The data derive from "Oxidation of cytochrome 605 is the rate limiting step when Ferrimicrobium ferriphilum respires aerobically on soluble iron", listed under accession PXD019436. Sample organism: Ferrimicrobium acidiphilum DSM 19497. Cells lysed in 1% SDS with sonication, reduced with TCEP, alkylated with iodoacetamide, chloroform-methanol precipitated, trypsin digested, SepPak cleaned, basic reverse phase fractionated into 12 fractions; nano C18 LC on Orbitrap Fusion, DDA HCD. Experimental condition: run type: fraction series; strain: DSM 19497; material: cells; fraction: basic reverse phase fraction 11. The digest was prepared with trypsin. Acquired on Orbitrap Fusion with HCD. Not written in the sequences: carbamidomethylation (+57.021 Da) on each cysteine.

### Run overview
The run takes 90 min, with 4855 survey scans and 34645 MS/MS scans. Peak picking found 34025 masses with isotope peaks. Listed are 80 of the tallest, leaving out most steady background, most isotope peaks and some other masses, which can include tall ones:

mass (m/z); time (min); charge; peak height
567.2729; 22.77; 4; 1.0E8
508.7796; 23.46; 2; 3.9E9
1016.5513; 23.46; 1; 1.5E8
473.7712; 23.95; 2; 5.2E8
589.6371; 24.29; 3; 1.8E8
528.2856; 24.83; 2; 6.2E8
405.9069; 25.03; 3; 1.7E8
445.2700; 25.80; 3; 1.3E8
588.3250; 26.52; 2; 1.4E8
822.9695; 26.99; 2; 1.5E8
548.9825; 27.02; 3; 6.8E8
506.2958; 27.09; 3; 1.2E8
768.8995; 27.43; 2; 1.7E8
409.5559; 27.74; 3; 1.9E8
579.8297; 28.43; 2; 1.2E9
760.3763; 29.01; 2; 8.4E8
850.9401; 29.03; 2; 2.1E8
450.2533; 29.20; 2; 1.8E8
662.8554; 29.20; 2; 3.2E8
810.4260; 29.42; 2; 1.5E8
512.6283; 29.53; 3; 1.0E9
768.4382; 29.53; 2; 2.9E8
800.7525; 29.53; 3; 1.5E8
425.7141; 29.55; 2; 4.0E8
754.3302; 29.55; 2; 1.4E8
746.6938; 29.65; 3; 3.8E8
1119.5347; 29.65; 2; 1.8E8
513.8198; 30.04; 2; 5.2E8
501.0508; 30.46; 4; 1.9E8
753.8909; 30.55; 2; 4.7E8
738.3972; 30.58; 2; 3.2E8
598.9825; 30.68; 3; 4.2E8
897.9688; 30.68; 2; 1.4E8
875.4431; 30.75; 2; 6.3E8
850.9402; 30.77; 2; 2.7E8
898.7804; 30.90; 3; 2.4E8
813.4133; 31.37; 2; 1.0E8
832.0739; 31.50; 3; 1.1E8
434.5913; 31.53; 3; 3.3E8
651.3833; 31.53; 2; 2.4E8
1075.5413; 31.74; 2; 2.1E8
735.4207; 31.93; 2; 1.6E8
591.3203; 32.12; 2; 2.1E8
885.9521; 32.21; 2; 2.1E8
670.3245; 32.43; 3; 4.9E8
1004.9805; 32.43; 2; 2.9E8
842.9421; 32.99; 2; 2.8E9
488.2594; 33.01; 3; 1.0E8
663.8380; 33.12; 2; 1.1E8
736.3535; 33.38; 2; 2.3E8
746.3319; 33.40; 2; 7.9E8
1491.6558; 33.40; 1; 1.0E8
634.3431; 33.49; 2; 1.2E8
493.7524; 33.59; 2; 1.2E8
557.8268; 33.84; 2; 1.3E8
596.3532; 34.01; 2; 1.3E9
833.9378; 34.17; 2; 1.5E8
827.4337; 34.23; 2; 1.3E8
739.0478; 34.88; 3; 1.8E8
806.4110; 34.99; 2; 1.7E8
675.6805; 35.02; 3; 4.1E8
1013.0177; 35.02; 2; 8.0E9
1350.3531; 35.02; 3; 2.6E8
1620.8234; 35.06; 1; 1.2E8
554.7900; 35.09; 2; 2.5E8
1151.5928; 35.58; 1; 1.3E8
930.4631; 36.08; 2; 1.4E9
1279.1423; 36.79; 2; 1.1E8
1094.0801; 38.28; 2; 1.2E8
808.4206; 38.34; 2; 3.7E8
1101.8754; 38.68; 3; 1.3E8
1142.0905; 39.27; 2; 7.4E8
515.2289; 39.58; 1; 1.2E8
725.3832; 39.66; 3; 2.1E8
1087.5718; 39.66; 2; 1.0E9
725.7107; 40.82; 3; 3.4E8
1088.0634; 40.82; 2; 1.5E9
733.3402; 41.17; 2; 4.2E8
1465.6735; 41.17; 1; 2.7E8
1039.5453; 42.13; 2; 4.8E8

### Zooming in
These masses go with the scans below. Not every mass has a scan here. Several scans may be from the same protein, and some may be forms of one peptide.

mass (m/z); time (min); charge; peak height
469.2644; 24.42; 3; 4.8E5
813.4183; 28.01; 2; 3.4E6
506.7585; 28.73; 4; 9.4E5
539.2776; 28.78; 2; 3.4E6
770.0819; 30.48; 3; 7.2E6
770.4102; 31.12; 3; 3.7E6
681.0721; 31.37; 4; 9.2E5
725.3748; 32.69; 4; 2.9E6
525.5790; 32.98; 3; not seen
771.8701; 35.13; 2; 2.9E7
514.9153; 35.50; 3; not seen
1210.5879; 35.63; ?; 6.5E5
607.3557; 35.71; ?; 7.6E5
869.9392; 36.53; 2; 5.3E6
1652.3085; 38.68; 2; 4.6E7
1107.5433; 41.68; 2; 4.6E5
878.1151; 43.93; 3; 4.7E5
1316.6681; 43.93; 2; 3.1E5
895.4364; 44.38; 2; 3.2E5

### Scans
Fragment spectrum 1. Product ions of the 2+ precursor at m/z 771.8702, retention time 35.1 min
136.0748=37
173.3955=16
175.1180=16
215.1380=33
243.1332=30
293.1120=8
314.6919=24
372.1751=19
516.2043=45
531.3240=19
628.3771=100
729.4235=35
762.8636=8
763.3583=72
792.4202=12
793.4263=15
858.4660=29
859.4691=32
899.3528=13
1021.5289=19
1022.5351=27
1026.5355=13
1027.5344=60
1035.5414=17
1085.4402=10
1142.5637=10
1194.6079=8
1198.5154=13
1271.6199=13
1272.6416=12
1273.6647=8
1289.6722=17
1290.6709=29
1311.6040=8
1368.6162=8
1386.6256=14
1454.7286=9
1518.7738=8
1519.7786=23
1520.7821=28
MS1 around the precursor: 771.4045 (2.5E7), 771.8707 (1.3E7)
Top hit: RDEDGYYWLLGR (prob. 0.99)
Labelled peaks:
136.0748: imm. Y
175.1180: y1
516.2043: b4
762.8636: precursor-H2O++
763.3583: precursor-NH3++
899.3528: b7
1027.5344: y8
1085.4402: b8
1142.5637: y9
1198.5154: b9
1271.6199: y10
1311.6040: b10
1368.6162: b11
1386.6256: y11
Another precursor seems to contribute: LEEILGHPLDTAYETPGVLSR [z=3] - b2 243.1332, b3 372.1751, y5 531.3240, y6 628.3771, y7 729.4235, b7 792.4202, y8 858.4660, y9 1021.5289, b12 1289.6722, y14 1518.7738

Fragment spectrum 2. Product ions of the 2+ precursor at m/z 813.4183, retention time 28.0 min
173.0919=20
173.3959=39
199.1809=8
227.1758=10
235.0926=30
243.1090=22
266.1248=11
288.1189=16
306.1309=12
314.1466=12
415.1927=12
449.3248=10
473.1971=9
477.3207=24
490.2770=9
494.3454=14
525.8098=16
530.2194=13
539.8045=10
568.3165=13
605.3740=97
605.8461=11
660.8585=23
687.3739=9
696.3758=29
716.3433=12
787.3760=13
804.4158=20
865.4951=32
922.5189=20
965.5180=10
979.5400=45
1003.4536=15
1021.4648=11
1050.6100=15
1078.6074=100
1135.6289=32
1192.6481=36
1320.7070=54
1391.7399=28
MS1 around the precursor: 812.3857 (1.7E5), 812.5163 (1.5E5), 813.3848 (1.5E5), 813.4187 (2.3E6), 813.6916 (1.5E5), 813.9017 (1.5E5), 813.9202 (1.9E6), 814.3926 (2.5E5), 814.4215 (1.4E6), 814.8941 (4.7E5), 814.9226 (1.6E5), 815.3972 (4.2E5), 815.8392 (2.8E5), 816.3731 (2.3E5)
Top hit: ILLHQPYGGVGGQATD (prob. 0.99)
Labelled peaks:
173.0919: AT internal
199.1809: a2
227.1758: b2
235.0926: y2
243.1090: GGQ internal
266.1248: HQ internal
288.1189: y3-H2O
306.1309: y3
314.1466: GGQA internal
449.3248: a4
473.1971: y5-H2O
477.3207: b4
490.2770: b9++
530.2194: y6-H2O
539.8045: b10++
568.3165: b11++
605.3740: b5
660.8585: b13++
687.3739: b14-H2O++
696.3758: b14++
804.4158: precursor-H2O++
865.4951: b7
922.5189: b8
979.5400: b9
1003.4536: y11-H2O
1021.4648: y11
1050.6100: a10
1078.6074: b10
1135.6289: b11
1192.6481: b12
1320.7070: b13
1391.7399: b14

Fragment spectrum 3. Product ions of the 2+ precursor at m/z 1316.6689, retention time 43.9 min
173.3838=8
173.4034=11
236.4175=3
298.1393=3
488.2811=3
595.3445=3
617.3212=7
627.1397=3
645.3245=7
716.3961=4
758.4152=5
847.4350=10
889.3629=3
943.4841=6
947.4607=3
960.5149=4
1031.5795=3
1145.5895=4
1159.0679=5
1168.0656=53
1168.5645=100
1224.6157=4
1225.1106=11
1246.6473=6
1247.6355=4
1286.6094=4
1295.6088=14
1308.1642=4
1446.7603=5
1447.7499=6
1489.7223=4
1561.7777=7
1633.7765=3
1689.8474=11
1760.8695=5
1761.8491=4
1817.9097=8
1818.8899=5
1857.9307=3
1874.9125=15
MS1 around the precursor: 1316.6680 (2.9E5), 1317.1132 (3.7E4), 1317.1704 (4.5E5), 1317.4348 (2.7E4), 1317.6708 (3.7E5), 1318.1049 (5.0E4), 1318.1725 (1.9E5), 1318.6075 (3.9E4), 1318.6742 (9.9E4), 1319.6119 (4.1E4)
Top hit: LAIPEAYGGAGADSITNAIMVEELAR (prob. 0.99)
Labelled peaks:
298.1393: PEA internal
488.2811: y4
595.3445: b6
617.3212: y5
716.3961: y6
758.4152: b7
847.4350: y7
943.4841: b10
960.5149: y8
1145.5895: y10
1159.0679: y23-H2O++
1168.0656: y23++
1168.5645: b13-H2O
1224.6157: y24++
1225.1106: y24++ 13C
1246.6473: y11
1308.1642: precursor-NH3++
1446.7603: y13
1561.7777: y14
1689.8474: y16
1760.8695: y17
1817.9097: y18
1857.9307: y19-NH3
1874.9125: y19

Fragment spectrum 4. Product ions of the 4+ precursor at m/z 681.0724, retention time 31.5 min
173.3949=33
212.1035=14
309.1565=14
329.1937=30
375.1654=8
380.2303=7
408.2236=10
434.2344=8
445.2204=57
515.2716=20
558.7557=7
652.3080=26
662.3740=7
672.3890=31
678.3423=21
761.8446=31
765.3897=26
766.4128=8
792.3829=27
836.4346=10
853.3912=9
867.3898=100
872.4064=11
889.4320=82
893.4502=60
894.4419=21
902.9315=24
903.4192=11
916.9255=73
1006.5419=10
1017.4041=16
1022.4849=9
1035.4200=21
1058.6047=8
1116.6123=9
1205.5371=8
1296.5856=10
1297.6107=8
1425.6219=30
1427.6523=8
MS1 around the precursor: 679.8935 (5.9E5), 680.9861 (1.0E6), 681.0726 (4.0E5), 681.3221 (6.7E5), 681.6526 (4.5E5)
Top hit: DYVGHGIGTQMHEPPNVPNYWPGR (prob. 0.90)
Labelled peaks:
212.1035: PN internal
309.1565: PPN internal
329.1937: y3
375.1654: PNY internal
408.2236: PPNV internal
445.2204: y7++
515.2716: y4
678.3423: y5
761.8446: b14++
792.3829: y6
867.3898: b16++
872.4064: y7-NH3
889.4320: y7
916.9255: b17++
1022.4849: b19++
1296.5856: b12
1425.6219: b13

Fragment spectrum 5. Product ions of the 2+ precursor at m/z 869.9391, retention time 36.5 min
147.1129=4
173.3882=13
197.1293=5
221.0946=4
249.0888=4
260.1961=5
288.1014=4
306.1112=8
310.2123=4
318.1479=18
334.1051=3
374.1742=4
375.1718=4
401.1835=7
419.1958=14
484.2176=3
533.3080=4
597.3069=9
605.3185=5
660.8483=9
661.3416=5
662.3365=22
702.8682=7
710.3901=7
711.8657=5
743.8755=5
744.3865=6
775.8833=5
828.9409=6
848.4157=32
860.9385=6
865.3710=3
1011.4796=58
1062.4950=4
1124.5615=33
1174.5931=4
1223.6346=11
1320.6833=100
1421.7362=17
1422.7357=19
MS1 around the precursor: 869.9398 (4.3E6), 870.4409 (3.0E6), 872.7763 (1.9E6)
Top hit: LGM(+15.99)TPVIYWGSEELK (prob. 0.99)
Labelled peaks:
147.1129: y1
197.1293: PV internal
221.0946: M(+15.99)T-CO internal
249.0888: M(+15.99)T internal
260.1961: y2
288.1014: GM(+15.99)T-H2O internal
306.1112: GM(+15.99)T internal
310.2123: PVI internal
318.1479: b3
401.1835: b4-H2O
419.1958: b4
597.3069: b6-H2O
605.3185: y5
660.8483: y11++
662.3365: y6
710.3901: b7-H2O
775.8833: y13-H2O++
848.4157: y7
860.9385: precursor-H2O++
1011.4796: y8
1124.5615: y9
1223.6346: y10
1320.6833: y11
1421.7362: y12
1422.7357: y12 13C

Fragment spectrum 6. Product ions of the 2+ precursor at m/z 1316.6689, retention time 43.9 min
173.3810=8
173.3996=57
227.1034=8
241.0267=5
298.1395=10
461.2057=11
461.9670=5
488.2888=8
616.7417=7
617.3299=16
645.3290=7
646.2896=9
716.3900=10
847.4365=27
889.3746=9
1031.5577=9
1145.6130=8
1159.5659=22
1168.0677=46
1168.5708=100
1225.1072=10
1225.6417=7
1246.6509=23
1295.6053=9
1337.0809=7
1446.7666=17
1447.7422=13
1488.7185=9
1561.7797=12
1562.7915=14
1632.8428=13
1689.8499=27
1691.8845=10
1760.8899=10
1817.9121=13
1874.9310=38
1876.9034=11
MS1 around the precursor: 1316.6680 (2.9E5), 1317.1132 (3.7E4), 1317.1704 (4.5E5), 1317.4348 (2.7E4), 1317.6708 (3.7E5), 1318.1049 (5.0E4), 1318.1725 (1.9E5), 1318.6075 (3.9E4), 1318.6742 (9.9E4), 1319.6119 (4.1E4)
The same precursor as scan 3 and at about the same time. The peaks in common include that scan's y11, y13, y14, y16, y17, y18, y19 and y23++.
Top hit: LAIPEAYGGAGADSITNAIMVEELAR (prob. 0.99)
Labelled peaks:
227.1034: PE internal
298.1395: PEA internal
461.2057: PEAY internal
488.2888: y4
617.3299: y5
716.3900: y6
847.4365: y7
1031.5577: y9
1159.5659: y23-NH3++
1168.0677: y23++
1168.5708: b13-H2O
1246.6509: y11
1446.7666: y13
1561.7797: y14
1562.7915: y14 13C
1632.8428: y15
1689.8499: y16
1760.8899: y17
1817.9121: y18
1874.9310: y19

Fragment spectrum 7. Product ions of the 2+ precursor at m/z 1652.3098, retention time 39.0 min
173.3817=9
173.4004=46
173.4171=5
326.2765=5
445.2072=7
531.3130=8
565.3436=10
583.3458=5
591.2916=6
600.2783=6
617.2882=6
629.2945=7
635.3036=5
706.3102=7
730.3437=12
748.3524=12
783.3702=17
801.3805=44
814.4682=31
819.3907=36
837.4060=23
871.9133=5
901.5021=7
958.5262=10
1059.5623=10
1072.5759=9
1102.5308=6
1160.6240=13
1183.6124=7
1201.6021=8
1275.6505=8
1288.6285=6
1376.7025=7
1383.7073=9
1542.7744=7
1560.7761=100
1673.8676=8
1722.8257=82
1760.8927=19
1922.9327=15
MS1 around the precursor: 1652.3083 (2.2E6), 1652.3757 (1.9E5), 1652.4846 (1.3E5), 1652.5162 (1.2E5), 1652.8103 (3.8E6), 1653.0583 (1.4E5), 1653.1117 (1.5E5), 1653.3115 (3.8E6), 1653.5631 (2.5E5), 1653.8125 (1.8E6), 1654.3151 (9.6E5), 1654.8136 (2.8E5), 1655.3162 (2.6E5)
Top hit: EMELPALAIPEAYGGAGADSITN(+0.98)AIMVEELAR (prob. 0.35) or EMELPALAIPEAYGGAGADSITNAIMVEELAR via the M+1 peak (prob. 0.05) or something unlisted (prob. 0.60)
The extra dalton could be deamidation or an isotope peak.
Labelled peaks (top candidate):
600.2783: b5
837.4060: b8-H2O
1542.7744: b15

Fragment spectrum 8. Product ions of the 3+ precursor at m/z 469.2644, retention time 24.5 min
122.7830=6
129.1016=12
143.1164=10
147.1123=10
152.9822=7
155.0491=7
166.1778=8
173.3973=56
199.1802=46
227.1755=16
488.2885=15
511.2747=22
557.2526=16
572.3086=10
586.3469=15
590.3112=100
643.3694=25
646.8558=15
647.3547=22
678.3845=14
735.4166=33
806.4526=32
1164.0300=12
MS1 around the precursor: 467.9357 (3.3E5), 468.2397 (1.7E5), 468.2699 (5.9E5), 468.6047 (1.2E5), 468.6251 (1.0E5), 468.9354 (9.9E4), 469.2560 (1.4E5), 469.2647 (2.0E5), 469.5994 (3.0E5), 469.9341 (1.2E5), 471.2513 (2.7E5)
Top hit: IISASQAGFIDRK (prob. 0.99)
Labelled peaks:
129.1016: y1-H2O
147.1123: y1
199.1802: a2
227.1755: b2
511.2747: y9++
590.3112: y11++
646.8558: y12++
647.3547: y12++ 13C
678.3845: y5
735.4166: y6
806.4526: y7

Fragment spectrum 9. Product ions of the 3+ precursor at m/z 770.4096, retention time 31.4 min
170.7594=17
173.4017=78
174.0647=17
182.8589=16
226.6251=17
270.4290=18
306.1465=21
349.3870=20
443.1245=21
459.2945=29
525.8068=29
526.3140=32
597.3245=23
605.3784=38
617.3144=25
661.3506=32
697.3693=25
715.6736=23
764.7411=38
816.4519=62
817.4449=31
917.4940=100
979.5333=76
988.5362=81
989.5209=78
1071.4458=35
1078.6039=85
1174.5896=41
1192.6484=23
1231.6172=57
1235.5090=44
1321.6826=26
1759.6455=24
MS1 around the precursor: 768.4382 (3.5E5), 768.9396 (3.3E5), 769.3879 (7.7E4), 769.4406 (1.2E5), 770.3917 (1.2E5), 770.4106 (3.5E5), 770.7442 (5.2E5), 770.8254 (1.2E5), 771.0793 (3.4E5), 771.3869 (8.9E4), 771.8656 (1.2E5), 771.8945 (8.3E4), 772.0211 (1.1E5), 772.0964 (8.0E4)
Against scan 2, the neutral mass is about 683.38 Da heavier. The peaks in common include scan 2's b5, b9, b10 and b12.
Top hit: ILLHQPYGGVGGQ(+0.98)ATDIELQAK (prob. 0.90)
Labelled peaks:
459.2945: y4
605.3784: b5
661.3506: b13++
764.7411: precursor-NH3+++
816.4519: y7
917.4940: y8
979.5333: b9
988.5362: y9
1078.6039: b10
1174.5896: y11
1192.6484: b12
1231.6172: y12
1321.6826: b13

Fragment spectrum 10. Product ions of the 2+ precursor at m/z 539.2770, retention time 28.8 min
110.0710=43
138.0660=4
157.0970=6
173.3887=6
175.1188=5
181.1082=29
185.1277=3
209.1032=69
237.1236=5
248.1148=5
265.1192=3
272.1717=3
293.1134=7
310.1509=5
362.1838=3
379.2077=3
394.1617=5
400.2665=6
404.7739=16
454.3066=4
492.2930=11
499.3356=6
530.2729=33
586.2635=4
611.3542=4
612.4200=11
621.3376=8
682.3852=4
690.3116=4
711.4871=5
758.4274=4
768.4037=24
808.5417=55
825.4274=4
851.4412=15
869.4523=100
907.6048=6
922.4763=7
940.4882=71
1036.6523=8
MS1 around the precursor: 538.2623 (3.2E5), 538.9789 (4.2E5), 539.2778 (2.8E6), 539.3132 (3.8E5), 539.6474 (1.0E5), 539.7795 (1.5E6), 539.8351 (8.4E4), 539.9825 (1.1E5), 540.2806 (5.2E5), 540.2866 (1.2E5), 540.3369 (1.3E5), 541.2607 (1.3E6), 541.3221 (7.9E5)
Top hit: HATFEIFGR (prob. 0.99)
Labelled peaks:
110.0710: imm. H
175.1188: y1
181.1082: a2
209.1032: b2
310.1509: b3
362.1838: y3-NH3
379.2077: y3
492.2930: y4
530.2729: precursor-H2O++
586.2635: b5
621.3376: y5
768.4037: y6
851.4412: y7-H2O
869.4523: y7
922.4763: y8-H2O
940.4882: y8

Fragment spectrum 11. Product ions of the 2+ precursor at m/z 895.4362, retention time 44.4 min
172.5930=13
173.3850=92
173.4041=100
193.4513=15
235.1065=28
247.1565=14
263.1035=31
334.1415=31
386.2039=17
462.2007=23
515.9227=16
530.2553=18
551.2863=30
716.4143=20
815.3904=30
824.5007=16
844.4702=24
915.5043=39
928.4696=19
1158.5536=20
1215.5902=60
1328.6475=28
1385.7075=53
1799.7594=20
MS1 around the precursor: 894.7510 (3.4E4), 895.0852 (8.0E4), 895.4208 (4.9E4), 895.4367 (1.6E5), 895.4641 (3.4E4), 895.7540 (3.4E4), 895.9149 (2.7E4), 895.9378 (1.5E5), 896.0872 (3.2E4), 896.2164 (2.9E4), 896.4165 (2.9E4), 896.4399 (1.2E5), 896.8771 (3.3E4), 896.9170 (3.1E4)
Top hit: DFAAGLGETITYFEQK (prob. 0.99)
Labelled peaks:
235.1065: a2
263.1035: b2
334.1415: b3
386.2039: y3-H2O
462.2007: b5
551.2863: y4
815.3904: y6
928.4696: y7
1158.5536: y9
1215.5902: y10
1328.6475: y11
1385.7075: y12

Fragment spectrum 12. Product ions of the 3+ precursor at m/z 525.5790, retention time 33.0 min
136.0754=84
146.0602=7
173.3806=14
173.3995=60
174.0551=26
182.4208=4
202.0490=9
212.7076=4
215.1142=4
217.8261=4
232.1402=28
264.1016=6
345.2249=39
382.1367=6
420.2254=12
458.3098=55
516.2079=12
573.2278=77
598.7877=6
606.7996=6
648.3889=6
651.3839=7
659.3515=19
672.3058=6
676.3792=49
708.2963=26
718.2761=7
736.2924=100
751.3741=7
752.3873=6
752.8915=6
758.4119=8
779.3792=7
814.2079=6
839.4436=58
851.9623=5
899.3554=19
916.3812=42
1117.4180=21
Relative to scan 1, the neutral mass is about 31.99 Da heavier. Shared peaks include that scan's b4 and b7. Moved by the same mass: scan 1's b8 to 1117.4180.
Top hit: RDEDGYYW(+31.99)LLGR (prob. 0.90)
Labelled peaks:
136.0754: imm. Y
215.1142: y2-NH3
232.1402: y2
345.2249: y3
420.2254: y6++
458.3098: y4
516.2079: b4
573.2278: b5
659.3515: y5-NH3
672.3058: b10++
676.3792: y5
708.2963: a6
718.2761: b6-H2O
736.2924: b6
839.4436: y6
899.3554: b7
1117.4180: b8

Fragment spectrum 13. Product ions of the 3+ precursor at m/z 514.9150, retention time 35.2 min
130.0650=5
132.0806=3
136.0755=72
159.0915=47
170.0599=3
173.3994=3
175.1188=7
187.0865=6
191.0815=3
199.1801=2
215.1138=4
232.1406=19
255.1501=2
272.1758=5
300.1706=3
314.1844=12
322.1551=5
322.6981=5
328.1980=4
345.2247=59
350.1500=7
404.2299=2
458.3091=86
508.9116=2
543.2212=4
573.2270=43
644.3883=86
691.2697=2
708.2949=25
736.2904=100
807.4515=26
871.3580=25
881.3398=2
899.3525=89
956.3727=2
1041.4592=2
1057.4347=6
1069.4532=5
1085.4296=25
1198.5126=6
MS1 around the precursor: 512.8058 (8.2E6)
Same neutral mass as scan 1, in a different charge state and at about the same time. Shared peaks include scan 1's b7, b8, b9 and y1.
Top hit: RDEDGYYWLLGR (prob. 0.99)
Labelled peaks:
136.0755: imm. Y
159.0915: imm. W
175.1188: y1
215.1138: y2-NH3
232.1406: y2
272.1758: WL-CO internal
300.1706: WL internal
314.1844: y5-NH3++
322.1551: YW-CO internal
322.6981: y5++
328.1980: y3-NH3
345.2247: y3
350.1500: YW internal
404.2299: y6++
458.3091: y4
508.9116: precursor-H2O+++
543.2212: b8++
573.2270: b5
644.3883: y5
708.2949: a6
736.2904: b6
807.4515: y6
871.3580: a7
881.3398: b7-H2O
899.3525: b7
1057.4347: a8
1085.4296: b8
1198.5126: b9

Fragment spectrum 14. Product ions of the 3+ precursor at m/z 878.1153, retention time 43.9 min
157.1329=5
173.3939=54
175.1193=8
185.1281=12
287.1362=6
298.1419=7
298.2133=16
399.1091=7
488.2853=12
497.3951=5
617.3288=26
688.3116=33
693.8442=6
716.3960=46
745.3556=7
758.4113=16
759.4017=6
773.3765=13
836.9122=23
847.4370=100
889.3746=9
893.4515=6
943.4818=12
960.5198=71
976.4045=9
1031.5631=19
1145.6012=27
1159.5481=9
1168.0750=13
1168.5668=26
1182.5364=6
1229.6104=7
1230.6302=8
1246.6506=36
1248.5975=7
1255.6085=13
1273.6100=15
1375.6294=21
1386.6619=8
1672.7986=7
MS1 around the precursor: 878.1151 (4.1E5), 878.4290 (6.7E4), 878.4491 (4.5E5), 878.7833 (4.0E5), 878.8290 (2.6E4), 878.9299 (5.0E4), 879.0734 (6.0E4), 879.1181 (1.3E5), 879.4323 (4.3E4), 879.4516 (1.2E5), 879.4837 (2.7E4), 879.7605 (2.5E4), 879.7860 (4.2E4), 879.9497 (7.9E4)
Same neutral mass as scan 3, at another charge and at about the same time. The peaks in common include scan 3's y4, y5, y6, y7, y8, y10, y11 and y23++.
Top hit: LAIPEAYGGAGADSITNAIMVEELAR (prob. 0.99)
Labelled peaks:
157.1329: a2
175.1193: y1
185.1281: b2
287.1362: TNA internal
298.1419: PEA internal
298.2133: b3
488.2853: y4
617.3288: y5
716.3960: y6
758.4113: b7
836.9122: y16-NH3++
847.4370: y7
943.4818: b10
960.5198: y8
1031.5631: y9
1145.6012: y10
1159.5481: y23-NH3++
1168.0750: y23++
1168.5668: b13-H2O
1246.6506: y11
1255.6085: b14-H2O
1273.6100: b14

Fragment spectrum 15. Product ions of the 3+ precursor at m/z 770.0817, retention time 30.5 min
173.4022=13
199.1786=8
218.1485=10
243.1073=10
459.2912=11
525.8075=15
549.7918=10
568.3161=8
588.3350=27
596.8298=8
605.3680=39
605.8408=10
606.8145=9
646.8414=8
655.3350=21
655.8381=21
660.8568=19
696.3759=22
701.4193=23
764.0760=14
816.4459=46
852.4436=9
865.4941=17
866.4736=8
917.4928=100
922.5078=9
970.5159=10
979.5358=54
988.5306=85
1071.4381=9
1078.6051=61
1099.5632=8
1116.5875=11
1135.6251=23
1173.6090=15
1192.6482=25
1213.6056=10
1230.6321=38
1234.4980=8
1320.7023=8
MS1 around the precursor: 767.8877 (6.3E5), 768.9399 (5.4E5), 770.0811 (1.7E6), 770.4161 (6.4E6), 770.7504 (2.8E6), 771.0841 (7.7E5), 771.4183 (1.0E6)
Against scan 9, the neutral mass is about 0.98 Da lighter. The peaks in common include scan 9's b9, b10, b12, y4, y7, y8 and y9. Moved by the same mass, divided by the ion's charge: that scan's b13 to 1320.7023, b13++ to 660.8568, y11 to 1173.6090, y12 to 1230.6321.
Top hit: ILLHQPYGGVGGQATDIELQAK (prob. 0.99)
Labelled peaks:
199.1786: a2
218.1485: y2
243.1073: GGQ internal
459.2912: y4
549.7918: y10-H2O++
568.3161: b11++
588.3350: y5
596.8298: b12++
606.8145: y12-H2O++
660.8568: b13++
696.3759: b14++
701.4193: y6
764.0760: precursor-H2O+++
816.4459: y7
865.4941: b7
917.4928: y8
922.5078: b8
970.5159: y9-H2O
979.5358: b9
988.5306: y9
1078.6051: b10
1099.5632: y10-NH3
1116.5875: y10
1135.6251: b11
1173.6090: y11
1192.6482: b12
1213.6056: y12-NH3
1230.6321: y12
1320.7023: b13

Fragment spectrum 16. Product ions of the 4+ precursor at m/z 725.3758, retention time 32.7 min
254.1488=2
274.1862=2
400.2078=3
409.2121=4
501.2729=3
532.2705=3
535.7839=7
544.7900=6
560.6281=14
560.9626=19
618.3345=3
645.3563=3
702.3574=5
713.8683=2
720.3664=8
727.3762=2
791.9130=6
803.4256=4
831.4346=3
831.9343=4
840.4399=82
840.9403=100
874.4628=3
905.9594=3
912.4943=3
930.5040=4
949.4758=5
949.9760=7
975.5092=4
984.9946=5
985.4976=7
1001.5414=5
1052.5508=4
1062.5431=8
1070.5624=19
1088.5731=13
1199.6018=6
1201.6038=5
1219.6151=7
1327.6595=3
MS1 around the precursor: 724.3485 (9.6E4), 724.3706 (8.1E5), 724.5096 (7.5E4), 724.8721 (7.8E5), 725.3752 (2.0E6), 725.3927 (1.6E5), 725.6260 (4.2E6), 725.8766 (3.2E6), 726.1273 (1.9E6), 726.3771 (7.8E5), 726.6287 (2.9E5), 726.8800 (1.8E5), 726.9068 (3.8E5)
Top hit: EGISHPVPIASMPGVVQHSTASAIEEVR (prob. 0.99)
Labelled peaks:
254.1488: PGV internal
274.1862: y2
400.2078: b8-H2O++
409.2121: b8++
501.2729: b10++
532.2705: y4
535.7839: b11-H2O++
544.7900: b11++
560.6281: y16+++
560.9626: y16+++ 13C
618.3345: PGVVQH internal
645.3563: y5
702.3574: b7-H2O
713.8683: y13++
720.3664: b7
791.9130: y15++
803.4256: y7
831.4346: y16-H2O++
831.9343: y16-H2O++ 13C
840.4399: y16++
840.9403: y16++ 13C
874.4628: y8
905.9594: y17++
912.4943: b9-H2O
930.5040: b9
949.4758: y18++
949.9760: y18++ 13C
975.5092: y9
984.9946: y19++
985.4976: y19++ 13C
1001.5414: b10
1062.5431: y10
1070.5624: b11-H2O
1088.5731: b11
1199.6018: y11
1201.6038: b12-H2O
1219.6151: b12
1327.6595: y12

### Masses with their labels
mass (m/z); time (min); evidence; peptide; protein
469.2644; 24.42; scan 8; IISASQAGFIDRK; hemB
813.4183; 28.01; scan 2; ILLHQPYGGVGGQATD; clpP
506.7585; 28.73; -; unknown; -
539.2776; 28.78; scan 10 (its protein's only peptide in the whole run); HATFEIFGR; pncB1 (rests on one peptide)
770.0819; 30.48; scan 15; ILLHQPYGGVGGQATDIELQAK; clpP
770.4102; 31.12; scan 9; ILLHQPYGGVGGQ(+0.98)ATDIELQAK; clpP
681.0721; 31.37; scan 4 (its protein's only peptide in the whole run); DYVGHGIGTQMHEPPNVPNYWPGR; map (rests on one peptide)
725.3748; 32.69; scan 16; EGISHPVPIASMPGVVQHSTASAIEEVR; hemB
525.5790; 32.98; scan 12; RDEDGYYW(+31.99)LLGR; acsA2
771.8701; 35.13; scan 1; RDEDGYYWLLGR; acsA2
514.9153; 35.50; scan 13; RDEDGYYWLLGR; acsA2
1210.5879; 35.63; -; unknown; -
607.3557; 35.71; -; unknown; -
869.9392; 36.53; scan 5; LGM(+15.99)TPVIYWGSEELK; acdA3
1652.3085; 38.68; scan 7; EMELPALAIPEAYGGAGADSITN(+0.98)AIMVEELAR (only a guess); acdA3, if the peptide is right
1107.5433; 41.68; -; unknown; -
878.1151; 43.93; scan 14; LAIPEAYGGAGADSITNAIMVEELAR; acdA3
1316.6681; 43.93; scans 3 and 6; LAIPEAYGGAGADSITNAIMVEELAR; acdA3
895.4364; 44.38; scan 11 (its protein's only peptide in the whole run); DFAAGLGETITYFEQK; rffG2 (rests on one peptide)

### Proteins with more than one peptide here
- Scans 2, 9 and 15: 2 peptides of ATP-dependent Clp protease proteolytic subunit (clpP, A0A0D8FXX7). These scans cover residues 124-145 of its 202 residues.
- Scans 3, 5, 6 and 14: 2 peptides of Acyl-CoA dehydrogenase (acdA3, A0A0D8FWK1). These scans cover residues 74-99 and 113-127 of its 402 residues. Scan 7 may belong here too.
- Scans 8 and 16: 2 peptides of Delta-aminolevulinic acid dehydratase (hemB, A0A0D8FWJ4). These scans cover residues 38-65 and 282-294 of its 324 residues.